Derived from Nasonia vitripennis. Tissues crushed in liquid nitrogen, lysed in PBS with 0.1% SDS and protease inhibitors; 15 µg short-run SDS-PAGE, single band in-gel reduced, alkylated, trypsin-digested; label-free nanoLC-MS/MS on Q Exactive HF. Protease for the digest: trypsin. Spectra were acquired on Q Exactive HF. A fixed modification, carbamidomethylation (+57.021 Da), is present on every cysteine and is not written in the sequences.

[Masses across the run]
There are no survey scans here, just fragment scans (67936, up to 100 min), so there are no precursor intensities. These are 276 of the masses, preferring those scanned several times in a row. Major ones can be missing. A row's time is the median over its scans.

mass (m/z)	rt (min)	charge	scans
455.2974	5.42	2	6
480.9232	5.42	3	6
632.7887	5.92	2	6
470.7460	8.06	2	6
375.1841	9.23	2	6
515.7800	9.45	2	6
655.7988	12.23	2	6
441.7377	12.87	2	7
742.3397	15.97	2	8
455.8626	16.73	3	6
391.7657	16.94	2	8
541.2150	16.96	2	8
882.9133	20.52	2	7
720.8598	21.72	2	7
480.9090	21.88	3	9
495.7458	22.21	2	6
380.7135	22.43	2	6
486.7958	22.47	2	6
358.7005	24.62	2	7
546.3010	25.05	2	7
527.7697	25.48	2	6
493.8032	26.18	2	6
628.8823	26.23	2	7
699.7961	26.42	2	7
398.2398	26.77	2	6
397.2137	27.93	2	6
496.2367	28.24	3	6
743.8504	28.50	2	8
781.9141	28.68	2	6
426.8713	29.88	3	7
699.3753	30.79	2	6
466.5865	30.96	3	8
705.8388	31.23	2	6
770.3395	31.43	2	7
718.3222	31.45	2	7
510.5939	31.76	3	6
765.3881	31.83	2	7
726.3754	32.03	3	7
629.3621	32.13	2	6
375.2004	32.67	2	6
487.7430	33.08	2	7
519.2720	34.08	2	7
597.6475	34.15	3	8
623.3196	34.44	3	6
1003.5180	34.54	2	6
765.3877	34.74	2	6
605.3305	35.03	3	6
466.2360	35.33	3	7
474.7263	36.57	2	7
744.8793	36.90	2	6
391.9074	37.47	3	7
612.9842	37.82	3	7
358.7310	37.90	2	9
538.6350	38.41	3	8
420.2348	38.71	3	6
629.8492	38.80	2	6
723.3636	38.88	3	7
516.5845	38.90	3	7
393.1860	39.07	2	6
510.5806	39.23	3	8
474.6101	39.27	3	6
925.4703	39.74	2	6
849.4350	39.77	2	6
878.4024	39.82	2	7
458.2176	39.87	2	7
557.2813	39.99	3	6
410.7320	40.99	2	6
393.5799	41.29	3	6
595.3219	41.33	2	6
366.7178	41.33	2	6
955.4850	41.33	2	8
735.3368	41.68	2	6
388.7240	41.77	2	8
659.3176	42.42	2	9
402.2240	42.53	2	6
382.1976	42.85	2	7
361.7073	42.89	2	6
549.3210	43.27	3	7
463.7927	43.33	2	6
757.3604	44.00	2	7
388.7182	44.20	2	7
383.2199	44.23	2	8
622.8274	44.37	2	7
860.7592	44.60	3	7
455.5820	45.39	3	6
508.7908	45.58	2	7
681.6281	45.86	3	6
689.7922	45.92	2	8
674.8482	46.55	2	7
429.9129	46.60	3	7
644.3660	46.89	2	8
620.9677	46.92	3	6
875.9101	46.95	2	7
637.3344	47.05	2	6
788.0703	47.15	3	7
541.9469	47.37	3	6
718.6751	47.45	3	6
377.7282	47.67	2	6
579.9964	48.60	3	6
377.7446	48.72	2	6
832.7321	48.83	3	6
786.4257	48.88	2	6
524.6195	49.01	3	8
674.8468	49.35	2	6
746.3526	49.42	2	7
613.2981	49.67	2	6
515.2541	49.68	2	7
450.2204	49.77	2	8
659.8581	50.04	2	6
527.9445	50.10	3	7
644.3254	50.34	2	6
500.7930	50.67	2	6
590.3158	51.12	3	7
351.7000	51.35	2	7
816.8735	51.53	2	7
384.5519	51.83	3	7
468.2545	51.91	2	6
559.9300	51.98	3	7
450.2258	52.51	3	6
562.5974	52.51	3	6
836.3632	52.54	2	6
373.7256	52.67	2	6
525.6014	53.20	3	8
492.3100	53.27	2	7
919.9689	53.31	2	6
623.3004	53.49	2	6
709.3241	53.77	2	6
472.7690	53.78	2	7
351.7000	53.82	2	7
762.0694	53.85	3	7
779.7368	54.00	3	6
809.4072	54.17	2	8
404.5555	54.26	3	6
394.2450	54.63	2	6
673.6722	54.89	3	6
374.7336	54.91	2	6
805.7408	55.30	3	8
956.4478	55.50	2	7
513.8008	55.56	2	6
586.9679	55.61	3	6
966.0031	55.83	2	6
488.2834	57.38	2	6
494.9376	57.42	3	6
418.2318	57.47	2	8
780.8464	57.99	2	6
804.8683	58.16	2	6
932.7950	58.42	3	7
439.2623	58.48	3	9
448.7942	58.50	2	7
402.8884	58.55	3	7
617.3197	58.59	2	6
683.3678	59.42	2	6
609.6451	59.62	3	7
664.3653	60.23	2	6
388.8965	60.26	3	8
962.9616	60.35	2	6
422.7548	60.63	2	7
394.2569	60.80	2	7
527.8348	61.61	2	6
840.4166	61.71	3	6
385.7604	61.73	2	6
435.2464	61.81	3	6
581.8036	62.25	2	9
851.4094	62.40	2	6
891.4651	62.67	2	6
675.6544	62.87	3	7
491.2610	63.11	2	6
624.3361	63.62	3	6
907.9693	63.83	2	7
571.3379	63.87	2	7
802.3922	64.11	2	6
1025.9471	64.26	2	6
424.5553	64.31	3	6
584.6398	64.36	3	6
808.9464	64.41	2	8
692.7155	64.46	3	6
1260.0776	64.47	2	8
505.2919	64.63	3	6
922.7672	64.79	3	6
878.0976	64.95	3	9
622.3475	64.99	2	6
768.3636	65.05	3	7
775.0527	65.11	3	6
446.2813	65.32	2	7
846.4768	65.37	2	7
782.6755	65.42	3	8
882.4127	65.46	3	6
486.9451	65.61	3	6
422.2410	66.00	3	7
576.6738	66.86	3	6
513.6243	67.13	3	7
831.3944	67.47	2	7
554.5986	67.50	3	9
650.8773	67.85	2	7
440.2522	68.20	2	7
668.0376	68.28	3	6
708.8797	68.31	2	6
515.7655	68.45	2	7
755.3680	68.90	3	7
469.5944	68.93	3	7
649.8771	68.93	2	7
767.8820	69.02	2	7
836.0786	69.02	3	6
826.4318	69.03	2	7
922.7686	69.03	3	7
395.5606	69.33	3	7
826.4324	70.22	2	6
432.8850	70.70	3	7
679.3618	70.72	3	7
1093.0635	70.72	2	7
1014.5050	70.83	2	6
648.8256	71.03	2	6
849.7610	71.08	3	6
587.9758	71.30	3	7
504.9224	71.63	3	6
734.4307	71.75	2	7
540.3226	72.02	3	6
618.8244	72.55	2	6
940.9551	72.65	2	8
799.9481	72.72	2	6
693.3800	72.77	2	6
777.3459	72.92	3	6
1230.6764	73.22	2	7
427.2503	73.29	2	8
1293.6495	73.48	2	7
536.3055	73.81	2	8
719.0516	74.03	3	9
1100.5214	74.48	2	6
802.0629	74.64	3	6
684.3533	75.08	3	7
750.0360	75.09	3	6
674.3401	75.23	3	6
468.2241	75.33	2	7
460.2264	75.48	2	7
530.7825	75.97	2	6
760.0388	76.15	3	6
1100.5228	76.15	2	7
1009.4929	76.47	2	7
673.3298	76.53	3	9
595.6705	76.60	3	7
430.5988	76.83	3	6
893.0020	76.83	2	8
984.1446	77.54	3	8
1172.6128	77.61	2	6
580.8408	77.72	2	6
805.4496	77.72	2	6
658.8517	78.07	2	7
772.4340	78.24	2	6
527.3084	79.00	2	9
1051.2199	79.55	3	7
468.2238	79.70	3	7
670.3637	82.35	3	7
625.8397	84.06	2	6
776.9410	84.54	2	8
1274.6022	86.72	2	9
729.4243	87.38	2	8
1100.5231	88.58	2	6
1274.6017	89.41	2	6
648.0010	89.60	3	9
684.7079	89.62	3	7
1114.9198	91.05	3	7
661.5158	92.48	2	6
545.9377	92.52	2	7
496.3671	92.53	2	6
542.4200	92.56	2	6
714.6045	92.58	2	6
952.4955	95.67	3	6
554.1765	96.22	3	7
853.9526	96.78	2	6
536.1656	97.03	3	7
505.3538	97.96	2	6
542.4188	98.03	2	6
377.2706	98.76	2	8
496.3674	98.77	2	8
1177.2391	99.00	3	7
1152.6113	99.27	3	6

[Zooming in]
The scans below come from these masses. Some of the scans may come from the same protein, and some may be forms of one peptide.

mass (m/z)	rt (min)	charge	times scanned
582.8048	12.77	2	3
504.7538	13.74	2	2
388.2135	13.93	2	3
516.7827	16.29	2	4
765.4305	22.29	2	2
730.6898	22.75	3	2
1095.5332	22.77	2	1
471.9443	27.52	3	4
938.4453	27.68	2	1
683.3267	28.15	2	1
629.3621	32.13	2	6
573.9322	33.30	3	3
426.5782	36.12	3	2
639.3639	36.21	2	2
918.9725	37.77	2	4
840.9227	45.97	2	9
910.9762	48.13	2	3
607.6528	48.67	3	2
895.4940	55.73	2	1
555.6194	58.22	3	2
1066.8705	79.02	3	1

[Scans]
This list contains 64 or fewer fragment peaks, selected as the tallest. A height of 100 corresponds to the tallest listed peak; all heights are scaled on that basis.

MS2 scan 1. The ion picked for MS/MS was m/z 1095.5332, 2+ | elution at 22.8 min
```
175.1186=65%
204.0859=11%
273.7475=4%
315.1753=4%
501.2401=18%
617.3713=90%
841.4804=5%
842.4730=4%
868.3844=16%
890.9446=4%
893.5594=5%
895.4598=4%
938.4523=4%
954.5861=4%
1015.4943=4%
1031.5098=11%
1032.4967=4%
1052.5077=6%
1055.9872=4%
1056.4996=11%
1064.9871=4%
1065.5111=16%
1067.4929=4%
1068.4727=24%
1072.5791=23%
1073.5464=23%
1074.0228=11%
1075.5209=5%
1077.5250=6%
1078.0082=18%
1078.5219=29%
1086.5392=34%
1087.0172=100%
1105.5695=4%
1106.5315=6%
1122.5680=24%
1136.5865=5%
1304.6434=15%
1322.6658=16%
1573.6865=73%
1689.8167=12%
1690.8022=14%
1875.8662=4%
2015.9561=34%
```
Peptide call: GTRGEHTEAEGGIYDISNKR
P(correct): 90%
What each peak is: [(1087.0172, "p-NH3 2+"), (617.3713, "y5"), (1573.6865, "b15"), (175.1186, "y1"), (1086.5392, "p-H2O 2+"), (2015.9561, "b19"), (1068.4727, "b10"), (1122.5680, "y10"), (501.2401, "b5"), (868.3844, "b8"), (1322.6658, "y12"), (1304.6434, "y12-H2O"), (1689.8167, "y15"), (315.1753, "b3"), (1105.5695, "y10-NH3"), (938.4523, "y17 2+"), (1875.8662, "y17"), (895.4598, "y7")]

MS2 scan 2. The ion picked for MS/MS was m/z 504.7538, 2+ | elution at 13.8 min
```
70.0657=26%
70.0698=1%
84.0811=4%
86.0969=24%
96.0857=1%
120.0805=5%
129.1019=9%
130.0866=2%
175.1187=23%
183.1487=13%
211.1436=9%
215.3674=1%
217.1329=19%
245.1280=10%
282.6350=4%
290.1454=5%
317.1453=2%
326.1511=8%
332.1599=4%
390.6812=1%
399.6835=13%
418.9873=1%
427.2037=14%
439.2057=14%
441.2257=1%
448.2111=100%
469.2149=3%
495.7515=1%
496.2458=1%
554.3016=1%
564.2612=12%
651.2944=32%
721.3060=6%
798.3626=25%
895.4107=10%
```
Peptide call: IPFSHHDR
P(correct): 99%
What each peak is: [(448.2111, "y7 2+"), (651.2944, "y5"), (70.0657, "immonium P"), (798.3626, "y6"), (86.0969, "immonium L/I"), (175.1187, "y1"), (217.1329, "internal-PF-CO"), (427.2037, "y3"), (439.2057, "y7-H2O 2+"), (399.6835, "y6 2+"), (183.1487, "a2"), (564.2612, "y4"), (895.4107, "y7"), (245.1280, "internal-PF"), (211.1436, "b2"), (326.1511, "y5 2+"), (721.3060, "internal-PFSHHD"), (120.0805, "immonium F"), (290.1454, "y2"), (282.6350, "y4 2+"), (332.1599, "internal-PFS"), (469.2149, "internal-PFSH"), (317.1453, "y5-H2O 2+"), (495.7515, "p-H2O 2+"), (390.6812, "y6-H2O 2+")]

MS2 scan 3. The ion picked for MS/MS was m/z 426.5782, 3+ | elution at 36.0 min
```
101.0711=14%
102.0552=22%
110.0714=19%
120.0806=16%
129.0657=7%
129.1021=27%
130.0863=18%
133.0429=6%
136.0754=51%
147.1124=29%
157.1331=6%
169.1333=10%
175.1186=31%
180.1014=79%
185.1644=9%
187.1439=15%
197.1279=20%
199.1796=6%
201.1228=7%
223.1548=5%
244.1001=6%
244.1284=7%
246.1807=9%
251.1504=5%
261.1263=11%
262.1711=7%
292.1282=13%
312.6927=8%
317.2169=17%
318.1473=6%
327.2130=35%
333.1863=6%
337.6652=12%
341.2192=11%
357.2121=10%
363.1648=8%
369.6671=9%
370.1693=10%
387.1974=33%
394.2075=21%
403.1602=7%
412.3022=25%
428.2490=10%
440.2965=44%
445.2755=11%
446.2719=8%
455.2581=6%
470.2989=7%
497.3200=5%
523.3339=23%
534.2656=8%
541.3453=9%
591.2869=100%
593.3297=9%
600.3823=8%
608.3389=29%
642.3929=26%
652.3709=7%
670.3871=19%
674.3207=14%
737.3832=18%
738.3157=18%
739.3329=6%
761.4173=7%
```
Peptide call: RLGLTEYQAVK
P(correct): 99%
What each peak is: [(136.0754, "immonium Y"), (440.2965, "b4"), (327.2130, "b3"), (608.3389, "y5"), (147.1124, "y1"), (129.1021, "y1-H2O"), (642.3929, "a6"), (412.3022, "a4"), (523.3339, "b5-H2O"), (102.0552, "immonium E"), (670.3871, "b6"), (737.3832, "y6"), (130.0863, "y1-NH3"), (317.2169, "y3"), (101.0711, "immonium Q"), (445.2755, "y4"), (428.2490, "y4-NH3"), (541.3453, "b5"), (246.1807, "y2"), (363.1648, "internal-YQA"), (652.3709, "b6-H2O"), (262.1711, "b5-H2O 2+")]
Likely also present: LM[Oxidation]GFPDR, charge 2, m/z 426.21; its peaks: y1 175.1186, b2 261.1263, b3 318.1473, y3 387.1974, y4 534.2656, y5 591.2869

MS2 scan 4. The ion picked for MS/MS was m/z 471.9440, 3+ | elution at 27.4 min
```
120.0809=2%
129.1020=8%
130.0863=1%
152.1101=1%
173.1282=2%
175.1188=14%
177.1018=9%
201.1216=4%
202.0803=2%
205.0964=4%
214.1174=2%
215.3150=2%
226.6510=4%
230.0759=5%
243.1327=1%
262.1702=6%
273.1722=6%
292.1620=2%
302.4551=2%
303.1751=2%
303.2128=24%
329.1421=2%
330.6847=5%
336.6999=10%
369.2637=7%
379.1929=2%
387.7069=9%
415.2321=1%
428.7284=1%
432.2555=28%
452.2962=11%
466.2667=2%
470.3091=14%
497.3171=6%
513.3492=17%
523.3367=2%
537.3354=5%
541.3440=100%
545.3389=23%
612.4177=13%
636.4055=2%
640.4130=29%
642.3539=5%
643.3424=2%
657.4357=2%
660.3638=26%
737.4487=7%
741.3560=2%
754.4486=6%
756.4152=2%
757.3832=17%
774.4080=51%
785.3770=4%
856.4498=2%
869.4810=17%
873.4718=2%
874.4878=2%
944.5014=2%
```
Peptide call: RLVTAVNDIEKR
P(correct): 99%
What each peak is: [(541.3440, "b5"), (774.4080, "y6"), (640.4130, "b6"), (432.2555, "y3"), (660.3638, "y5"), (303.2128, "y2"), (545.3389, "y4"), (869.4810, "b8"), (757.3832, "y6-NH3"), (513.3492, "a5"), (470.3091, "b4"), (175.1188, "y1"), (612.4177, "a6"), (452.2962, "b4-H2O"), (387.7069, "y6 2+"), (369.2637, "b3"), (273.1722, "y4 2+"), (754.4486, "b7"), (262.1702, "b5-H2O 2+"), (230.0759, "internal-ND"), (642.3539, "y5-H2O"), (330.6847, "y5 2+"), (201.1216, "internal-VT"), (226.6510, "b4-H2O 2+"), (214.1174, "internal-VN"), (173.1282, "internal-VT-CO"), (379.1929, "y6-NH3 2+"), (643.3424, "y5-NH3"), (856.4498, "y7-NH3"), (873.4718, "y7"), (466.2667, "p-NH3 3+"), (202.0803, "internal-ND-CO"), (944.5014, "y8"), (329.1421, "internal-VND"), (523.3367, "b5-H2O"), (152.1101, "y2 2+"), (428.7284, "y7-NH3 2+"), (243.1327, "internal-IE"), (415.2321, "y3-NH3")]

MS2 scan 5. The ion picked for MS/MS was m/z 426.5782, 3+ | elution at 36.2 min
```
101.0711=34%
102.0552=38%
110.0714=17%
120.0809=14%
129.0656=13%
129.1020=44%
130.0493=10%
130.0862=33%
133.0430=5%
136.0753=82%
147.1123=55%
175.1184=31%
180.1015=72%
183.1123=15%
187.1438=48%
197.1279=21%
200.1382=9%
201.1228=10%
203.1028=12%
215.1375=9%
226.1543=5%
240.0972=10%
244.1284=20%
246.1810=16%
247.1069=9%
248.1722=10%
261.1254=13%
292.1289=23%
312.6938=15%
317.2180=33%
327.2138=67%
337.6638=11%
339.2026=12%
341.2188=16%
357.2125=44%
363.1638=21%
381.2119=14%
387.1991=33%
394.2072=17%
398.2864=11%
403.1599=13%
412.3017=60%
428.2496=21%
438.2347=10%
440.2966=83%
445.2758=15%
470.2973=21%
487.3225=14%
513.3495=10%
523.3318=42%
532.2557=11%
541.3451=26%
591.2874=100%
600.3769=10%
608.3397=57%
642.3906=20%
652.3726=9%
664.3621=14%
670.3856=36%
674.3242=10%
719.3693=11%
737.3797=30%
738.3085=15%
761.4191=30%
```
Same precursor as scan 3 and at about the same time. Recurring here: that scan's b5, b6, y1, y2, y3, y4, y5 and y6.
Peptide call: RLGLTEYQAVK
P(correct): 99%
What each peak is: [(440.2966, "b4"), (136.0753, "immonium Y"), (327.2138, "b3"), (412.3017, "a4"), (608.3397, "y5"), (147.1123, "y1"), (129.1020, "y1-H2O"), (523.3318, "b5-H2O"), (102.0552, "immonium E"), (670.3856, "b6"), (101.0711, "immonium Q"), (317.2180, "y3"), (130.0862, "y1-NH3"), (737.3797, "y6"), (541.3451, "b5"), (363.1638, "internal-YQA"), (428.2496, "y4-NH3"), (642.3906, "a6"), (246.1810, "y2"), (445.2758, "y4"), (719.3693, "y6-H2O"), (513.3495, "a5"), (652.3726, "b6-H2O")]

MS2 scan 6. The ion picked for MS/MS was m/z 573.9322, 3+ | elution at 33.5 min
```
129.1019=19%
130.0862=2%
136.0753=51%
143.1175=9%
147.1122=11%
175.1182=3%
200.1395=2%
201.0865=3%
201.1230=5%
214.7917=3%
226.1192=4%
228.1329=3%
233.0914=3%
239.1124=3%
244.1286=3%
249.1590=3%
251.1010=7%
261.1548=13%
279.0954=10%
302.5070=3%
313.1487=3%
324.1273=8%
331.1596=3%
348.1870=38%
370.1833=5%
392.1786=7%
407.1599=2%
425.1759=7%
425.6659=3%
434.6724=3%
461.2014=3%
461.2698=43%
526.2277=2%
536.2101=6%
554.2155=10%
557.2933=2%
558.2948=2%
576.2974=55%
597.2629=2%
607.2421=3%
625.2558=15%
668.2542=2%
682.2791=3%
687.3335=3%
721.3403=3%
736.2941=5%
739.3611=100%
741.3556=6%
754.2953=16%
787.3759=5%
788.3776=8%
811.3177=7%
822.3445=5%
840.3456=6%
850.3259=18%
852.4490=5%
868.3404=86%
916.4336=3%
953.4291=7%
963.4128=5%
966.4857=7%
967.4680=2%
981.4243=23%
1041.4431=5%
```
Peptide call: GEHTEAEGGIYDISNK
P(correct): 99%
What each peak is: [(739.3611, "y6"), (868.3404, "b9"), (576.2974, "y5"), (136.0753, "immonium Y"), (461.2698, "y4"), (348.1870, "y3"), (981.4243, "b10"), (129.1019, "y1-H2O"), (850.3259, "b9-H2O"), (754.2953, "b7"), (625.2558, "b6"), (261.1548, "y2"), (147.1122, "y1"), (554.2155, "b5"), (279.0954, "internal-YD"), (324.1273, "b3"), (966.4857, "y9"), (953.4291, "a10"), (392.1786, "internal-IYD"), (251.1010, "internal-YD-CO"), (425.1759, "b4"), (811.3177, "b8"), (536.2101, "b5-H2O"), (840.3456, "a9"), (963.4128, "b10-H2O"), (201.1230, "internal-IS"), (370.1833, "y6 2+"), (852.4490, "y7"), (736.2941, "b7-H2O"), (239.1124, "internal-HT"), (434.6724, "b9 2+"), (228.1329, "internal-GGI"), (331.1596, "y3-NH3"), (201.0865, "internal-EA"), (244.1286, "y2-NH3"), (607.2421, "b6-H2O"), (425.6659, "b9-H2O 2+"), (597.2629, "a6"), (526.2277, "a5"), (130.0862, "y1-NH3")]

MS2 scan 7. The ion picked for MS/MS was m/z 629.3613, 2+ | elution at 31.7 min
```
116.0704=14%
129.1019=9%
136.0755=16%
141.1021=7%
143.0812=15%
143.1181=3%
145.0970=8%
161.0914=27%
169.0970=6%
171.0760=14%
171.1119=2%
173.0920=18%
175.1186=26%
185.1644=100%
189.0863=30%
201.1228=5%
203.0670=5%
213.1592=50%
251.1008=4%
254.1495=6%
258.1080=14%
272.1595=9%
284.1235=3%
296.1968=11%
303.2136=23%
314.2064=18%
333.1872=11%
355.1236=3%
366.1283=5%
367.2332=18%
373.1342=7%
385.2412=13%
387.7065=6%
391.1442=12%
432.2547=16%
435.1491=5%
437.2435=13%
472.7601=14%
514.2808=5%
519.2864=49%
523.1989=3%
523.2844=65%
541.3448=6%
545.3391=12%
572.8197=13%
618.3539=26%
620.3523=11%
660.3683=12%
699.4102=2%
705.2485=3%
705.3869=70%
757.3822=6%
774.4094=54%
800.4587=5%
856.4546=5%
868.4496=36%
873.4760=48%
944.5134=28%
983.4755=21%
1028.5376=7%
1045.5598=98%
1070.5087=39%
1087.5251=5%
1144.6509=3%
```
Against scan 4, the neutral mass is about 156.10 Da lighter. The peaks in common include scan 4's y2, y3, y4, y5, y6, y6 2+, y7 and y8. Moved by the same mass: scan 4's b3 to 213.1592 (b2 here), b4 to 314.2064 (b3 here), b5 to 385.2412 (b4 here).
Peptide call: LVTAVNDIEKR
P(correct): 99%
What each peak is: [(185.1644, "a2"), (1045.5598, "y9"), (523.2844, "y9 2+"), (774.4094, "y6"), (213.1592, "b2"), (873.4760, "y7"), (944.5134, "y8"), (175.1186, "y1"), (303.2136, "y2"), (367.2332, "b4-H2O"), (314.2064, "b3"), (173.0920, "internal-TA"), (432.2547, "y3"), (472.7601, "y8 2+"), (572.8197, "y10 2+"), (437.2435, "y7 2+"), (385.2412, "b4"), (660.3683, "y5"), (545.3391, "y4"), (296.1968, "b3-H2O"), (620.3523, "p-H2O 2+"), (272.1595, "internal-VTA"), (145.0970, "internal-TA-CO"), (1028.5376, "y9-NH3"), (757.3822, "y6-NH3"), (387.7065, "y6 2+"), (254.1495, "internal-VTA-H2O"), (514.2808, "y9-H2O 2+"), (856.4546, "y7-NH3"), (201.1228, "internal-VT"), (143.1181, "internal-AV-CO"), (171.1119, "internal-AV")]
Likely also present: STSDYSVSVSAR, charge 2, m/z 629.80; its peaks: b2 189.0863, y3 333.1872, b4 391.1442, y5 519.2864, y6 618.3539, y7 705.3869, y8 868.4496, y9 983.4755, y10 1070.5087

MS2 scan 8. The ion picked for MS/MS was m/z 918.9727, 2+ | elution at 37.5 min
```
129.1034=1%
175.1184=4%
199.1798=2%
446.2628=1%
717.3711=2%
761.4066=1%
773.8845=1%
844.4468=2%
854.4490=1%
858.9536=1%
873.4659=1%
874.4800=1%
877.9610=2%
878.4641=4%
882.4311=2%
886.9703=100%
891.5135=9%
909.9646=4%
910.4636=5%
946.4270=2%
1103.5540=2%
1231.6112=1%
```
Peptide call: IISM[Oxidation]QQGGDLGQVYRR
P(correct): 60%
What each peak is: [(886.9703, "p-CH4SO 2+"), (891.5135, "y7"), (910.4636, "p-NH3 2+"), (909.9646, "p-H2O 2+"), (175.1184, "y1"), (946.4270, "b9"), (882.4311, "b9-CH4SO"), (1103.5540, "y10-NH3"), (717.3711, "b6"), (199.1798, "a2"), (761.4066, "y6-NH3"), (1231.6112, "y11-NH3"), (874.4800, "y7-NH3")]

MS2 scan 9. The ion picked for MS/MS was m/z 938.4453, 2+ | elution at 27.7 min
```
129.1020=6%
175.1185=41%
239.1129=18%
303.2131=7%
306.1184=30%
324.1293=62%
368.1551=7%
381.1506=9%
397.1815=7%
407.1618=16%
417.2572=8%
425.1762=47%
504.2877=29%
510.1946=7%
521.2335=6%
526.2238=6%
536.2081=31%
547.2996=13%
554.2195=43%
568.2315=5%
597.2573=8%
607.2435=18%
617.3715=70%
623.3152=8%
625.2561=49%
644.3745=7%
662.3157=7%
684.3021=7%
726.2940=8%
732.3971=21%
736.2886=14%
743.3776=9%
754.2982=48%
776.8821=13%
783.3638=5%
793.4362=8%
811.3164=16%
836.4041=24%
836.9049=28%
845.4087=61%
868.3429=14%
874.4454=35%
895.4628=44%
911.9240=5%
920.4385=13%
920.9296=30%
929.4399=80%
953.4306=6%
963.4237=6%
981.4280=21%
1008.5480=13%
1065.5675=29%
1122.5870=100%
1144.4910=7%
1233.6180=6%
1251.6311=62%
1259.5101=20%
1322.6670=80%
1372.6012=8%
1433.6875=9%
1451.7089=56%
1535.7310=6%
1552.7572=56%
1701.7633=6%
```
Against scan 6, this peptide measures about 156.10 Da heavier. Shared peaks include scan 6's b3, b4, b5, b6, b7, b8, b9 and b10. Moved by the same mass: that scan's y1 to 303.2131 (y2 here), y2 to 417.2572 (y3 here), y3 to 504.2877 (y4 here), y4 to 617.3715 (y5 here), y5 to 732.3971 (y6 here).
Peptide call: GEHTEAEGGIYDISNKR
P(correct): 99%
What each peak is: [(1122.5870, "y10"), (1322.6670, "y12"), (929.4399, "p-H2O 2+"), (617.3715, "y5"), (324.1293, "b3"), (1251.6311, "y11"), (845.4087, "y15 2+"), (1451.7089, "y13"), (1552.7572, "y14"), (625.2561, "b6"), (754.2982, "b7"), (425.1762, "b4"), (895.4628, "y7"), (554.2195, "b5"), (175.1185, "y1"), (536.2081, "b5-H2O"), (306.1184, "b3-H2O"), (504.2877, "y4"), (1065.5675, "y9"), (836.9049, "y15-NH3 2+"), (836.4041, "y15-H2O 2+"), (981.4280, "b10"), (732.3971, "y6"), (1259.5101, "b12"), (239.1129, "internal-HT"), (607.2435, "b6-H2O"), (407.1618, "b4-H2O"), (811.3164, "b8"), (868.3429, "b9"), (736.2886, "b7-H2O"), (1008.5480, "y8"), (776.8821, "y14 2+"), (1433.6875, "y13-H2O"), (1372.6012, "b13"), (597.2573, "a6"), (417.2572, "y3"), (397.1815, "a4"), (303.2131, "y2"), (1144.4910, "b11"), (368.1551, "internal-EHT"), (526.2238, "a5"), (1535.7310, "y14-NH3"), (1701.7633, "b16"), (1233.6180, "y11-H2O"), (953.4306, "a10")]

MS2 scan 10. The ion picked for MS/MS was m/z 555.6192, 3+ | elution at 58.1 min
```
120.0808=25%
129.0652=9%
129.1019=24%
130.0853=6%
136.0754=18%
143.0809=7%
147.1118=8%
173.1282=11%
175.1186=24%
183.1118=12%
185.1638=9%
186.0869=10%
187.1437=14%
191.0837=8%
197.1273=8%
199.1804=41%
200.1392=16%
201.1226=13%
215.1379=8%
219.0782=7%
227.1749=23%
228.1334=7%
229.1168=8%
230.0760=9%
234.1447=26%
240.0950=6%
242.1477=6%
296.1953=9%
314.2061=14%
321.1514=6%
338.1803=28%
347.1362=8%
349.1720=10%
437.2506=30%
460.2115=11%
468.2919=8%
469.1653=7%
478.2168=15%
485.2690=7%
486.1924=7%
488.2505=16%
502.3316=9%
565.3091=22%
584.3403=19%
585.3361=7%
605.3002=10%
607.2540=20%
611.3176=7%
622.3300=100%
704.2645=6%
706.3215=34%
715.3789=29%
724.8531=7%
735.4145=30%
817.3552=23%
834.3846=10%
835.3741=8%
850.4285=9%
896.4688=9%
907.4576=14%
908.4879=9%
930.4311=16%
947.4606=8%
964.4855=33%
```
Peptide call: IISMQQGGDLGQVYR
P(correct): 99%
What each peak is: [(622.3300, "y5"), (199.1804, "a2"), (964.4855, "y9"), (437.2506, "y3"), (735.4145, "y6"), (338.1803, "y2"), (175.1186, "y1"), (227.1749, "b2"), (565.3091, "y4"), (136.0754, "immonium Y"), (200.1392, "internal-QV-CO"), (930.4311, "b9"), (907.4576, "y8"), (314.2061, "b3"), (201.1226, "internal-IS"), (183.1118, "internal-IS-H2O"), (173.1282, "internal-IS-CO"), (186.0869, "internal-QG"), (605.3002, "y5-NH3"), (296.1953, "b3-H2O"), (230.0760, "internal-GGD"), (850.4285, "y7"), (229.1168, "internal-DL"), (947.4606, "y9-NH3"), (347.1362, "internal-SMQ"), (191.0837, "internal-SM-CO"), (228.1334, "internal-QV"), (219.0782, "internal-SM"), (321.1514, "y2-NH3")]

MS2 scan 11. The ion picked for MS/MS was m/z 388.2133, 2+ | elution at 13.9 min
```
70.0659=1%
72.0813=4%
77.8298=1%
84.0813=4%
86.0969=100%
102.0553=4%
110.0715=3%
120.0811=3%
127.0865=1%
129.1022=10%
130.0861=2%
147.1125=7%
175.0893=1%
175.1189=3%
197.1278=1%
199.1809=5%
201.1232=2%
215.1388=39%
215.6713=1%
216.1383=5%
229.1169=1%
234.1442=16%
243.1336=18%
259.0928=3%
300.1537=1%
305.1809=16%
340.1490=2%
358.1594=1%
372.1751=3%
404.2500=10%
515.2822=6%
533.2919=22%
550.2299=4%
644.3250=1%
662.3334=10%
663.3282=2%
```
Peptide call: LEEVASK
P(correct): 98%
What each peak is: [(86.0969, "immonium L/I"), (215.1388, "a2"), (533.2919, "y5"), (243.1336, "b2"), (305.1809, "y3"), (234.1442, "y2"), (662.3334, "y6"), (129.1022, "y1-H2O"), (404.2500, "y4"), (147.1125, "y1"), (515.2822, "y5-H2O"), (102.0553, "immonium E"), (72.0813, "immonium V"), (84.0813, "immonium K-NH3"), (372.1751, "b3"), (259.0928, "internal-EE"), (340.1490, "internal-EEV-H2O"), (130.0861, "y1-NH3"), (201.1232, "internal-EV-CO"), (358.1594, "internal-EEV"), (229.1169, "internal-EV"), (644.3250, "y6-H2O"), (300.1537, "internal-EVA")]

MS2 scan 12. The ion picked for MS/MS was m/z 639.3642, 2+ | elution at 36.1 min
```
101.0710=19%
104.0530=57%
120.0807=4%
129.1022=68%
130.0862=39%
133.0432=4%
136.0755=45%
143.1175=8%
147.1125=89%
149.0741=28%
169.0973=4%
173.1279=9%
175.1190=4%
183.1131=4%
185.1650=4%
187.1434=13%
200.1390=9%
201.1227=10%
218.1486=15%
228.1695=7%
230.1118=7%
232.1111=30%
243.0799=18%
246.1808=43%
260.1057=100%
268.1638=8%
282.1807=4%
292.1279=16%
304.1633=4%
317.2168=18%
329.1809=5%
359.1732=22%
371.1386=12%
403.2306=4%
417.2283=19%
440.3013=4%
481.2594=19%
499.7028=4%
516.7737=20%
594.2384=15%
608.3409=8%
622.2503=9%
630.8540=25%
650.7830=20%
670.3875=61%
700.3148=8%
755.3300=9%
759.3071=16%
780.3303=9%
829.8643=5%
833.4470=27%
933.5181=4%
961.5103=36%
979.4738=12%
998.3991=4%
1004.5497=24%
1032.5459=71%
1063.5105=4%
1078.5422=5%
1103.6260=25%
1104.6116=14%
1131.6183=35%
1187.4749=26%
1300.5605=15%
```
Same neutral mass as scan 3, in a different charge state and at about the same time. Shared peaks include that scan's b4, b6, y1, y2, y3 and y5.
Peptide call: RLGLTEYQAVK
P(correct): 99%
What each peak is: [(147.1125, "y1"), (1032.5459, "b9"), (129.1022, "y1-H2O"), (670.3875, "b6"), (136.0755, "immonium Y"), (246.1808, "y2"), (130.0862, "y1-NH3"), (961.5103, "b8"), (1131.6183, "b10"), (833.4470, "b7"), (1103.6260, "a10"), (630.8540, "p-NH3 2+"), (1004.5497, "a9"), (516.7737, "b9 2+"), (101.0710, "immonium Q"), (417.2283, "b7 2+"), (481.2594, "b8 2+"), (317.2168, "y3"), (292.1279, "internal-YQ"), (608.3409, "y5"), (228.1695, "y2-H2O"), (933.5181, "a8"), (440.3013, "b4")]
Likely also present: MQVCVLGDQQHCDEAK, charge 3, m/z 639.95; its peaks: y2 218.1486, b2 260.1057, b3 359.1732, y5 622.2503, y6 759.3071, y10 1187.4749, y11 1300.5605

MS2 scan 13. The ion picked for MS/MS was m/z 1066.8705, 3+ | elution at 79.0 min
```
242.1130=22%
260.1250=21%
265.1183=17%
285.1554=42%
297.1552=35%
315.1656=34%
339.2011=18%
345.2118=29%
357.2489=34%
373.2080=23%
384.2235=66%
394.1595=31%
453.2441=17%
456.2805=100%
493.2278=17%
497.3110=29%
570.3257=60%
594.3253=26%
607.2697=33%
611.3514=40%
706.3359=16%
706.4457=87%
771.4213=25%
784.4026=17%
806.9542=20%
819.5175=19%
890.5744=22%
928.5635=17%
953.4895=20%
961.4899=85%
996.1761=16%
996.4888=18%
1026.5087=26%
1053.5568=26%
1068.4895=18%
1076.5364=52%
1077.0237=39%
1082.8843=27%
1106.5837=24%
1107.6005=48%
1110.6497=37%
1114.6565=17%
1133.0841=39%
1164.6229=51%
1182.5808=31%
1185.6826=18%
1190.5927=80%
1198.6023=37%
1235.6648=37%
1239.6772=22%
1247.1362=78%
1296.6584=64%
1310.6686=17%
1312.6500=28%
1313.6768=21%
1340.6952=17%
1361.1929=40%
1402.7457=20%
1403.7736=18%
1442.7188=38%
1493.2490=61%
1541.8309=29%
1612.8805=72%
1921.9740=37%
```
Peptide call: NVTYEVIDITEPGKEAEKEYMQLNSVAK
P(correct): 90%
What each peak is: [(961.4899, "y17 2+"), (1190.5927, "y21 2+"), (1247.1362, "y22 2+"), (1296.6584, "y23 2+"), (1493.2490, "y26 2+"), (1076.5364, "y19 2+"), (1361.1929, "y24 2+"), (1133.0841, "y20 2+"), (1442.7188, "y25 2+"), (1921.9740, "y17"), (297.1552, "b3-H2O"), (315.1656, "b3"), (607.2697, "b5"), (394.1595, "internal-TYE"), (1182.5808, "y10"), (1053.5568, "y9"), (1310.6686, "y11"), (493.2278, "internal-VTYE"), (706.3359, "b6")]

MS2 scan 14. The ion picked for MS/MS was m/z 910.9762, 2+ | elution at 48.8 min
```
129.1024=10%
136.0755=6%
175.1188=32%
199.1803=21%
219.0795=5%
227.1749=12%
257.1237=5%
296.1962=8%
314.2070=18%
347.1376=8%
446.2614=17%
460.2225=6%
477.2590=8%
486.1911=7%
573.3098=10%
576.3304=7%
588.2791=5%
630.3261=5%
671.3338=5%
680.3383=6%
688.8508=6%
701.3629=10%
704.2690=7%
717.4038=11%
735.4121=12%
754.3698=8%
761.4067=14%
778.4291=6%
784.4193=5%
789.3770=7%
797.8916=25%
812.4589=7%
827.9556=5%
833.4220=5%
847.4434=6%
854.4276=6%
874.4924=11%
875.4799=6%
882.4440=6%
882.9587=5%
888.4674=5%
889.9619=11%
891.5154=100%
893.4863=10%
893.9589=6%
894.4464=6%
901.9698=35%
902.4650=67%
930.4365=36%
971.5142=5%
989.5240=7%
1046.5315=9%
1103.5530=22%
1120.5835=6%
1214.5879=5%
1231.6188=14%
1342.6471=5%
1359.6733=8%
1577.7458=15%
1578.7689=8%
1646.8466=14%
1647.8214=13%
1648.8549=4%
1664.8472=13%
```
Compared with scan 10, the neutral mass is about 156.10 Da heavier. Shared peaks include that scan's b2, b3, b9 and y1. Shifted by that mass: scan 10's y5 to 778.4291 (y6 here), y6 to 891.5154 (y7 here), y9 to 1120.5835 (y10 here).
Peptide call: IISMQQGGDLGQVYRR
P(correct): 99%
What each peak is: [(891.5154, "y7"), (902.4650, "p-NH3 2+"), (930.4365, "b9"), (901.9698, "p-H2O 2+"), (175.1188, "y1"), (797.8916, "y14 2+"), (1103.5530, "y10-NH3"), (199.1803, "a2"), (314.2070, "b3"), (1577.7458, "y14-NH3"), (1646.8466, "b15"), (1231.6188, "y11-NH3"), (761.4067, "y6-NH3"), (227.1749, "b2"), (874.4924, "y7-NH3"), (701.3629, "b6"), (573.3098, "b5"), (1046.5315, "y9-NH3"), (477.2590, "y3-NH3"), (754.3698, "y13 2+"), (347.1376, "internal-SMQ"), (1359.6733, "y12-NH3"), (296.1962, "b3-H2O"), (989.5240, "y8-NH3"), (576.3304, "y4-NH3"), (789.3770, "y14-NH3 2+"), (854.4276, "y15 2+"), (1120.5835, "y10"), (460.2225, "internal-ISMQ"), (688.8508, "y12 2+"), (778.4291, "y6"), (136.0755, "immonium Y"), (680.3383, "y12-NH3 2+"), (257.1237, "internal-QQ"), (219.0795, "internal-SM")]

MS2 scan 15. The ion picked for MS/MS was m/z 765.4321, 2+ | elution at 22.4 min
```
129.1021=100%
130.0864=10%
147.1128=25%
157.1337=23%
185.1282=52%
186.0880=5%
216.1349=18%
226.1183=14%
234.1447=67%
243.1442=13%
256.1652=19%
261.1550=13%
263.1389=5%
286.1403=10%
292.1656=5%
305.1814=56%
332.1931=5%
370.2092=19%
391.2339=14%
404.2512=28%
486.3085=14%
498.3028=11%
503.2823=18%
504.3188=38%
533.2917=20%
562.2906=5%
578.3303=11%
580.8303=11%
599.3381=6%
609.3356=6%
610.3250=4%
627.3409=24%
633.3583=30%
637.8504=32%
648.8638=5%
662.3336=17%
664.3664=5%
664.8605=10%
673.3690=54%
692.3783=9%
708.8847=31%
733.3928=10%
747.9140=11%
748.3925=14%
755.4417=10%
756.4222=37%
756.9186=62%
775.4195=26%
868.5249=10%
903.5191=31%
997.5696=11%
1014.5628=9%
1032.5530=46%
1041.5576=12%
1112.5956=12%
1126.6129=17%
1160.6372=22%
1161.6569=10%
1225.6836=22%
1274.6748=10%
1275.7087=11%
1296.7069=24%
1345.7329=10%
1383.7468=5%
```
Compared with scan 11, this peptide measures about 754.44 Da heavier. Shared peaks include that scan's y1, y2, y3, y4, y5 and y6. Moved by the same mass: that scan's b2 to 997.5696 (b9 here), b3 to 1126.6129 (b10 here).
Peptide call: LAANKEKLEEVASK
P(correct): 99%
What each peak is: [(129.1021, "y1-H2O"), (234.1447, "y2"), (756.9186, "p-NH3 2+"), (305.1814, "y3"), (673.3690, "y12 2+"), (185.1282, "b2"), (1032.5530, "y9"), (756.4222, "p-H2O 2+"), (637.8504, "y11 2+"), (708.8847, "y13 2+"), (903.5191, "y8"), (404.2512, "y4"), (775.4195, "y7"), (147.1128, "y1"), (627.3409, "b6"), (1296.7069, "b12"), (157.1337, "a2"), (1225.6836, "b11"), (533.2917, "y5"), (370.2092, "b4"), (256.1652, "b3"), (216.1349, "y2-H2O"), (662.3336, "y6"), (1126.6129, "b10"), (243.1442, "internal-NK"), (997.5696, "b9"), (580.8303, "y10 2+"), (498.3028, "b5"), (755.4417, "b7"), (868.5249, "b8"), (130.0864, "y1-NH3"), (1345.7329, "y12"), (664.8605, "y12-NH3 2+"), (692.3783, "b13 2+"), (609.3356, "b6-H2O"), (1383.7468, "b13"), (186.0880, "internal-AN"), (648.8638, "b12 2+"), (664.3664, "y12-H2O 2+"), (610.3250, "b6-NH3")]

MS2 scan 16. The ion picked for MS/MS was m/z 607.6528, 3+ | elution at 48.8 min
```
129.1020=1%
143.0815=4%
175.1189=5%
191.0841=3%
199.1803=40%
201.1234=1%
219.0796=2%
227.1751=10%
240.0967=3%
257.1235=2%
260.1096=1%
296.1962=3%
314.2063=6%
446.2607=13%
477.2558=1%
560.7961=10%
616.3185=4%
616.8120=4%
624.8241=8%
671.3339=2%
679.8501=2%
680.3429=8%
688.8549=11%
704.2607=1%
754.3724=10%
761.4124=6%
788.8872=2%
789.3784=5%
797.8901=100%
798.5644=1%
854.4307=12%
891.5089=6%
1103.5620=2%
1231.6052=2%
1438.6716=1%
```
Same neutral mass as scan 14, in a different charge state and at about the same time. Shared peaks include that scan's b2, b3, y1, y7, y12 2+, y13 2+, y14 2+ and y15 2+.
Peptide call: IISMQQGGDLGQVYRR
P(correct): 99%
What each peak is: [(797.8901, "y14 2+"), (199.1803, "a2"), (446.2607, "y7 2+"), (854.4307, "y15 2+"), (688.8549, "y12 2+"), (227.1751, "b2"), (560.7961, "y10 2+"), (754.3724, "y13 2+"), (624.8241, "y11 2+"), (680.3429, "y12-NH3 2+"), (891.5089, "y7"), (314.2063, "b3"), (789.3784, "y14-NH3 2+"), (175.1189, "y1"), (296.1962, "b3-H2O"), (191.0841, "internal-SM-CO"), (219.0796, "internal-SM"), (679.8501, "y12-H2O 2+"), (788.8872, "y14-H2O 2+"), (257.1235, "internal-QQ"), (1103.5620, "y10-NH3"), (1231.6052, "y11-NH3"), (201.1234, "internal-IS"), (477.2558, "y3-NH3")]

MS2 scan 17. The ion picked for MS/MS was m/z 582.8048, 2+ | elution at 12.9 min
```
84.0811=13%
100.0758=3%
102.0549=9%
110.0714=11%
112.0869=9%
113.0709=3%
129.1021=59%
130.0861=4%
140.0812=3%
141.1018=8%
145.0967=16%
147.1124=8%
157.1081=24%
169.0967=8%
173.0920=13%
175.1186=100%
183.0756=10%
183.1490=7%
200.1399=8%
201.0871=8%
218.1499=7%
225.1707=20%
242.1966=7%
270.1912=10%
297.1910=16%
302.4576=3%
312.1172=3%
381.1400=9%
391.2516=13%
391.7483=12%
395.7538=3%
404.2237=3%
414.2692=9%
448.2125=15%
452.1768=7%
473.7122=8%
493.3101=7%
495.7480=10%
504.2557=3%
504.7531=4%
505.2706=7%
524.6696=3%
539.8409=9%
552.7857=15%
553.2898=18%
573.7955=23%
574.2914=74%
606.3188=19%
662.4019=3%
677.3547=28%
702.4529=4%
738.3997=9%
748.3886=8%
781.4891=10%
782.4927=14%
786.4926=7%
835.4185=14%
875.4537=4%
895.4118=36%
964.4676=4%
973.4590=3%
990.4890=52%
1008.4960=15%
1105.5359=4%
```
Compared with scan 2, this peptide measures about 156.10 Da heavier. Recurring here: that scan's y1, y7 and y7 2+.
Peptide call: RIPFSHHDR
P(correct): 98%
What each peak is: [(175.1186, "y1"), (574.2914, "p-NH3 2+"), (990.4890, "b8"), (895.4118, "y7"), (157.1081, "y1-H2O"), (573.7955, "p-H2O 2+"), (1008.4960, "y8"), (448.2125, "y7 2+"), (110.0714, "immonium H"), (270.1912, "b2"), (495.7480, "b8 2+"), (738.3997, "b6"), (112.0869, "immonium R-NH3"), (242.1966, "a2"), (504.7531, "y8 2+"), (875.4537, "b7"), (973.4590, "b8-NH3")]

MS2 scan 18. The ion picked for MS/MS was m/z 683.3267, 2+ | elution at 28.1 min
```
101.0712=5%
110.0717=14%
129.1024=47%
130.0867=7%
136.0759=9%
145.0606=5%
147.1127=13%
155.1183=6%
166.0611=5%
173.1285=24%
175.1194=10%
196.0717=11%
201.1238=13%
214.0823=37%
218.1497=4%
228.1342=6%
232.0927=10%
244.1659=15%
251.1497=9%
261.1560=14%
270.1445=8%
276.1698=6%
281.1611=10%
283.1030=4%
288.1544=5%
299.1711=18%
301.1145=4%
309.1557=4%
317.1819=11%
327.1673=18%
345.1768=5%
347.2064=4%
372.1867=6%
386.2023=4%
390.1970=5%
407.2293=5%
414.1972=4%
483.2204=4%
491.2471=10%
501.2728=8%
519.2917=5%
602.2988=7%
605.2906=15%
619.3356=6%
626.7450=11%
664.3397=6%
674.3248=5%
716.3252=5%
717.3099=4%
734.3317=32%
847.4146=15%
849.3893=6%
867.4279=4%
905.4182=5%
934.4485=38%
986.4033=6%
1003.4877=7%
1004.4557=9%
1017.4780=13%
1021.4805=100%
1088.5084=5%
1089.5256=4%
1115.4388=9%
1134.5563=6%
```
Peptide call: GSSISSIENTENK
P(correct): 99%
What each peak is: [(1021.4805, "y9"), (129.1024, "y1-H2O"), (934.4485, "y8"), (214.0823, "b3-H2O"), (734.3317, "y6"), (173.1285, "internal-SI-CO"), (327.1673, "b4-H2O"), (847.4146, "y7"), (605.2906, "y5"), (261.1560, "y2"), (201.1238, "internal-SI"), (147.1127, "y1"), (317.1819, "a4"), (491.2471, "y4"), (232.0927, "b3"), (1004.4557, "y9-NH3"), (270.1445, "internal-SSI-H2O"), (130.0867, "y1-NH3"), (602.2988, "y11-H2O 2+"), (1134.5563, "y10"), (372.1867, "y3-H2O"), (390.1970, "y3"), (288.1544, "internal-SSI"), (345.1768, "b4"), (674.3248, "p-H2O 2+"), (716.3252, "y6-H2O"), (145.0606, "b2"), (414.1972, "b5-H2O"), (717.3099, "y6-NH3")]
Likely also present: FKAPAPDQNYGR, charge 2, m/z 682.34; its peaks: y1 175.1194, b2 276.1698, b3 347.2064, y7 849.3893, y9 1017.4780, y10 1088.5084

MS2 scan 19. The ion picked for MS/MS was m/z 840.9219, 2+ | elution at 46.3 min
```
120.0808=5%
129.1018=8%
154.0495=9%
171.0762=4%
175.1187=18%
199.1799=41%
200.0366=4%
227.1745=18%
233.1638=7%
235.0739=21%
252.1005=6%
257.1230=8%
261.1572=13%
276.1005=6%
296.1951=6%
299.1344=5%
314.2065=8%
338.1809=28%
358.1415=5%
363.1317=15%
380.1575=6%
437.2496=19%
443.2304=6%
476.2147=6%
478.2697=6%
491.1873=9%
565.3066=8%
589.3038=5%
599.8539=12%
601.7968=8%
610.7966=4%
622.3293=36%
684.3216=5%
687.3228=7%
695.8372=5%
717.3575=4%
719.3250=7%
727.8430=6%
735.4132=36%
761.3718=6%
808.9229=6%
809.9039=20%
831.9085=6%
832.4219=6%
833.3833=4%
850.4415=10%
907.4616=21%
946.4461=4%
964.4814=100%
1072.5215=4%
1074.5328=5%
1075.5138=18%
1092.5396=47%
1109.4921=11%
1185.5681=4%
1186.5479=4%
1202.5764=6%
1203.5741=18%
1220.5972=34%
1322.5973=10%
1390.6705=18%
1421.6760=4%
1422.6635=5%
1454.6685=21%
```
Compared with scan 10, the neutral mass is about 15.99 Da heavier. Shared peaks include that scan's y2, y3, y4, y5, y6, y7, y8 and y9.
Peptide call: IISM[Oxidation]QQGGDLGQVYR
P(correct): 99%
What each peak is: [(964.4814, "y9"), (1092.5396, "y10"), (199.1799, "a2"), (735.4132, "y6"), (622.3293, "y5"), (1220.5972, "y11"), (338.1809, "y2"), (1454.6685, "y13"), (907.4616, "y8"), (235.0739, "internal-SM[Oxidation]"), (437.2496, "y3"), (175.1187, "y1"), (1203.5741, "y11-NH3"), (1075.5138, "y10-NH3"), (1390.6705, "y13-CH4SO"), (227.1745, "b2"), (363.1317, "internal-SM[Oxidation]Q"), (850.4415, "y7"), (491.1873, "internal-SM[Oxidation]QQ"), (314.2065, "b3"), (257.1230, "internal-QQ"), (601.7968, "y11-H2O 2+"), (565.3066, "y4"), (719.3250, "y13-NH3 2+"), (276.1005, "internal-M[Oxidation]Q"), (296.1951, "b3-H2O"), (727.8430, "y13 2+"), (831.9085, "p-H2O 2+"), (808.9229, "p-CH4SO 2+"), (476.2147, "internal-ISM[Oxidation]Q"), (443.2304, "b4-H2O"), (695.8372, "y13-CH4SO 2+"), (1074.5328, "y10-H2O"), (684.3216, "y12 2+"), (589.3038, "b5"), (717.3575, "b6"), (610.7966, "y11 2+")]

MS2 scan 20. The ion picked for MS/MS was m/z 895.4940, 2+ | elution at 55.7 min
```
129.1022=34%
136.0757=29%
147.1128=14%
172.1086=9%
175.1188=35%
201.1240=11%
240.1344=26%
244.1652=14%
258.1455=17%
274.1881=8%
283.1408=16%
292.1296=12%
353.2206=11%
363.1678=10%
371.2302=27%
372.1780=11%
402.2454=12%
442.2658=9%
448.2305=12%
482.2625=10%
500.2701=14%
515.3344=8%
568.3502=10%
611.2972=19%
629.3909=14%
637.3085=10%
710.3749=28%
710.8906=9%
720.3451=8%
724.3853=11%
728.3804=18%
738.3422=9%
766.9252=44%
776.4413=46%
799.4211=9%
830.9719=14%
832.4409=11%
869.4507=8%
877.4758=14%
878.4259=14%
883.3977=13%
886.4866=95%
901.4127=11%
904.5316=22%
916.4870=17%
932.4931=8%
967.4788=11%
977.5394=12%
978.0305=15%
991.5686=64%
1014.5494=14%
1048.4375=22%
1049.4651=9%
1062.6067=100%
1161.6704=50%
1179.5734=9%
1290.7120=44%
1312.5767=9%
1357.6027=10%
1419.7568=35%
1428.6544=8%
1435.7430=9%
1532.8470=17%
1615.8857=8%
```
Peptide call: EKLEEVASKFNLQVR
P(correct): 99%
What each peak is: [(1062.6067, "y9"), (886.4866, "p-H2O 2+"), (991.5686, "y8"), (1161.6704, "y10"), (776.4413, "y6"), (1290.7120, "y11"), (766.9252, "y13 2+"), (175.1188, "y1"), (1419.7568, "y12"), (710.3749, "y12 2+"), (371.2302, "b3"), (240.1344, "b2-H2O"), (904.5316, "y7"), (611.2972, "b5-H2O"), (728.3804, "b6"), (1532.8470, "y13"), (258.1455, "b2"), (500.2701, "b4"), (830.9719, "y14 2+"), (1014.5494, "b9"), (402.2454, "y3"), (372.1780, "internal-LEE"), (353.2206, "b3-H2O"), (482.2625, "b4-H2O"), (799.4211, "b7"), (515.3344, "y4"), (274.1881, "y2"), (1615.8857, "b14")]

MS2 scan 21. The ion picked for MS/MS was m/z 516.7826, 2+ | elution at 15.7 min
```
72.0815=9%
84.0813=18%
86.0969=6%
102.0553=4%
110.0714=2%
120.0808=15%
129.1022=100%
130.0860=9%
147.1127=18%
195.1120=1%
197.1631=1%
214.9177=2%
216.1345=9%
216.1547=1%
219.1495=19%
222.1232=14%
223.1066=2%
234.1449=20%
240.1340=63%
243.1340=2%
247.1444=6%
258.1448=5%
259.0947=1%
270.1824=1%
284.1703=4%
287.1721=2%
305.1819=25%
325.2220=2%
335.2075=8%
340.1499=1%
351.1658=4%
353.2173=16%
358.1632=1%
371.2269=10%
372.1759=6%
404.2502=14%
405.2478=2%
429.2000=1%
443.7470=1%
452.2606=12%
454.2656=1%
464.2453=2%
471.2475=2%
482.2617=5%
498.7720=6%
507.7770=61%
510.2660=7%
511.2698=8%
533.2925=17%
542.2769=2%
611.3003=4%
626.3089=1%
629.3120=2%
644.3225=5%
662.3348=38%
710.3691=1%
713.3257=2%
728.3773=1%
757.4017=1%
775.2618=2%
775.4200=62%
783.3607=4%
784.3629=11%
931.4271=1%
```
Compared with scan 11, the neutral mass is about 257.14 Da heavier. Recurring here: that scan's y1, y2, y3, y4, y5 and y6. Shifted by that mass: scan 11's b3 to 629.3120 (b5 here).
Peptide call: EKLEEVASK
P(correct): 99%
What each peak is: [(129.1022, "y1-H2O"), (240.1340, "b2-H2O"), (775.4200, "y7"), (507.7770, "p-H2O 2+"), (662.3348, "y6"), (305.1819, "y3"), (234.1449, "y2"), (84.0813, "immonium K-NH3"), (147.1127, "y1"), (533.2925, "y5"), (353.2173, "b3-H2O"), (404.2502, "y4"), (452.2606, "y8 2+"), (371.2269, "b3"), (72.0815, "immonium V"), (130.0860, "y1-NH3"), (216.1345, "y2-H2O"), (86.0969, "immonium L/I"), (372.1759, "internal-LEE"), (644.3225, "y6-H2O"), (258.1448, "b2"), (482.2617, "b4-H2O"), (611.3003, "b5-H2O"), (102.0553, "a1"), (471.2475, "internal-LEEV"), (287.1721, "y3-H2O"), (243.1340, "internal-LE"), (629.3120, "b5"), (757.4017, "y7-H2O"), (429.2000, "internal-EEVA"), (443.7470, "y8-NH3 2+"), (259.0947, "internal-EE"), (340.1499, "internal-EEV-H2O"), (358.1632, "internal-EEV"), (710.3691, "b6-H2O"), (728.3773, "b6")]

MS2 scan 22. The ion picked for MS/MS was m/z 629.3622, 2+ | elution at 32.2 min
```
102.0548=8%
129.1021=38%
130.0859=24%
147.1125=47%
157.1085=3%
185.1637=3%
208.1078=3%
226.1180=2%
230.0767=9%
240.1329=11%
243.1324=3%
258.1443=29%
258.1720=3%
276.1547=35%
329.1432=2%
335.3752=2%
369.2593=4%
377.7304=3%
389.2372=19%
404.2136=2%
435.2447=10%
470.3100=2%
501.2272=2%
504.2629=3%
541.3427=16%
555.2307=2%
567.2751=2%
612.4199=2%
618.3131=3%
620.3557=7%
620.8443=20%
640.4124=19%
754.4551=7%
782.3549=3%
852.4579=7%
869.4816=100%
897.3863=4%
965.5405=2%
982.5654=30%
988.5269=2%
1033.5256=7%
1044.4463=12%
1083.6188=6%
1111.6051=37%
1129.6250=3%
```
Relative to scan 4, the neutral mass is about 156.10 Da lighter. The peaks in common include that scan's b3, b4, b5, b6, b7 and b8. Shifted by that mass: scan 4's y2 to 147.1125 (y1 here), y3 to 276.1547 (y2 here), y4 to 389.2372 (y3 here), y5 to 504.2629 (y4 here), y6 to 618.3131 (y5 here).
Peptide call: RLVTAVNDIEK
P(correct): 99%
What each peak is: [(869.4816, "b8"), (147.1125, "y1"), (129.1021, "y1-H2O"), (1111.6051, "b10"), (276.1547, "y2"), (982.5654, "b9"), (258.1443, "y2-H2O"), (130.0859, "y1-NH3"), (620.8443, "p-NH3 2+"), (640.4124, "b6"), (389.2372, "y3"), (541.3427, "b5"), (435.2447, "b8 2+"), (230.0767, "internal-ND"), (102.0548, "immonium E"), (852.4579, "b8-NH3"), (754.4551, "b7"), (620.3557, "p-H2O 2+"), (1083.6188, "a10"), (369.2593, "b3"), (504.2629, "y4"), (243.1324, "internal-IE"), (377.7304, "b7 2+"), (618.3131, "y5"), (965.5405, "b9-NH3"), (988.5269, "y9"), (470.3100, "b4"), (612.4199, "a6"), (329.1432, "internal-VND")]

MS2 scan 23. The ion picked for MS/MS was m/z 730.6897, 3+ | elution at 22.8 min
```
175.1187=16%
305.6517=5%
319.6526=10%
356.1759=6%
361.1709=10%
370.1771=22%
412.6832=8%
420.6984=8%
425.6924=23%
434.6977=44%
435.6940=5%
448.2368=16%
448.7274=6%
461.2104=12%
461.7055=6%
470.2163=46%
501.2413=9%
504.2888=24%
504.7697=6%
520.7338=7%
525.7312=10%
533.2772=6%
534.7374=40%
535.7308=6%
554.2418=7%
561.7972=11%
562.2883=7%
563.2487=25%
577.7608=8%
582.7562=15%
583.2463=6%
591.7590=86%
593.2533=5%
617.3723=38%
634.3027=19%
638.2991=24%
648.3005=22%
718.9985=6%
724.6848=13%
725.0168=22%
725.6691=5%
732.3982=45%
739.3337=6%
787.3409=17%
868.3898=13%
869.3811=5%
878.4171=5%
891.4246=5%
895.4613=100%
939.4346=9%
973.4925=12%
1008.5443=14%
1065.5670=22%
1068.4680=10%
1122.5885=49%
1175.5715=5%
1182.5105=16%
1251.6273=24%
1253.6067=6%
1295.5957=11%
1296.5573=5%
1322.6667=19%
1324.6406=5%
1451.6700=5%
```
The same neutral mass as scan 1, at another charge and at about the same time. The peaks in common include that scan's b5, b8, b10, y1, y5, y7, y10 and y12.
Peptide call: GTRGEHTEAEGGIYDISNKR
P(correct): 99%
What each peak is: [(895.4613, "y7"), (591.7590, "b12 2+"), (1122.5885, "y10"), (470.2163, "b9 2+"), (732.3982, "y6"), (434.6977, "b8 2+"), (534.7374, "b10 2+"), (617.3723, "y5"), (563.2487, "b11 2+"), (638.2991, "b6"), (504.2888, "y4"), (1251.6273, "y11"), (425.6924, "b8-H2O 2+"), (1065.5670, "y9"), (370.1771, "b7 2+"), (725.0168, "p-NH3 3+"), (648.3005, "b13 2+"), (1322.6667, "y12"), (787.3409, "b15 2+"), (448.2368, "y7 2+"), (175.1187, "y1"), (1182.5105, "b12"), (582.7562, "b12-H2O 2+"), (1008.5443, "y8"), (868.3898, "b8"), (724.6848, "p-H2O 3+"), (461.2104, "b9-H2O 2+"), (1295.5957, "b13"), (561.7972, "y10 2+"), (319.6526, "b6 2+"), (525.7312, "b10-H2O 2+"), (361.1709, "b7-H2O 2+"), (1068.4680, "b10"), (501.2413, "b5"), (939.4346, "b9"), (554.2418, "b11-H2O 2+"), (461.7055, "b9-NH3 2+"), (583.2463, "b12-NH3 2+")]

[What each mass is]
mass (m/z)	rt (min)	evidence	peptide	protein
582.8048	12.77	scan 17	RIPFSHHDR	arginine kinase (A0A7M7QZS6)
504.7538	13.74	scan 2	IPFSHHDR	arginine kinase (A0A7M7QZS6)
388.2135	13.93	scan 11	LEEVASK	arginine kinase (A0A7M7QZS6)
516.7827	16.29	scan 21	EKLEEVASK	arginine kinase (A0A7M7QZS6)
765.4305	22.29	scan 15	LAANKEKLEEVASK	arginine kinase (A0A7M7QZS6)
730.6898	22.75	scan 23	GTRGEHTEAEGGIYDISNKR	arginine kinase (A0A7M7QZS6)
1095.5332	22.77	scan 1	GTRGEHTEAEGGIYDISNKR	arginine kinase (A0A7M7QZS6)
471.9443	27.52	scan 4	RLVTAVNDIEKR	arginine kinase (A0A7M7QZS6)
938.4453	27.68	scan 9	GEHTEAEGGIYDISNKR	arginine kinase (A0A7M7QZS6)
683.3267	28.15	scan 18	GSSISSIENTENK	SH3 domain-binding glutamic acid-rich protein homolog (A0A7M7HF27)
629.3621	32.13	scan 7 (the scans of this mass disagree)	LVTAVNDIEKR	arginine kinase (A0A7M7QZS6)
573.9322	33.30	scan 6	GEHTEAEGGIYDISNK	arginine kinase (A0A7M7QZS6)
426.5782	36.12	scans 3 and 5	RLGLTEYQAVK	arginine kinase (A0A7M7QZS6)
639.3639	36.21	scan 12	RLGLTEYQAVK	arginine kinase (A0A7M7QZS6)
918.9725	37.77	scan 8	IISM[Oxidation]QQGGDLGQVYRR (uncertain)	arginine kinase (A0A7M7QZS6), if the peptide is right
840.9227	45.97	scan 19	IISM[Oxidation]QQGGDLGQVYR	arginine kinase (A0A7M7QZS6)
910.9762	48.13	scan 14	IISMQQGGDLGQVYRR	arginine kinase (A0A7M7QZS6)
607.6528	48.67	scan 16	IISMQQGGDLGQVYRR	arginine kinase (A0A7M7QZS6)
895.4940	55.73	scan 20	EKLEEVASKFNLQVR	arginine kinase (A0A7M7QZS6)
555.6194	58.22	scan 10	IISMQQGGDLGQVYR	arginine kinase (A0A7M7QZS6)
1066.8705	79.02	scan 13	NVTYEVIDITEPGKEAEKEYMQLNSVAK	SH3 domain-binding glutamic acid-rich protein homolog (A0A7M7HF27)

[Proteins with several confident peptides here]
- Scans 1, 2, 3, 4, 5, 6, 7, 9, 10, 11, 12, 14, 15, 16, 17, 19, 20, 21, 22 and 23: 15 peptides of arginine kinase (A0A7M7QZS6). These scans cover residues 276-310 and 336-386 of its 402 residues. Scan 8 may belong here too.
- Scans 13 and 18: 2 peptides of SH3 domain-binding glutamic acid-rich protein homolog (A0A7M7HF27). These scans cover residues 31-58 and 96-108 of its 199 residues.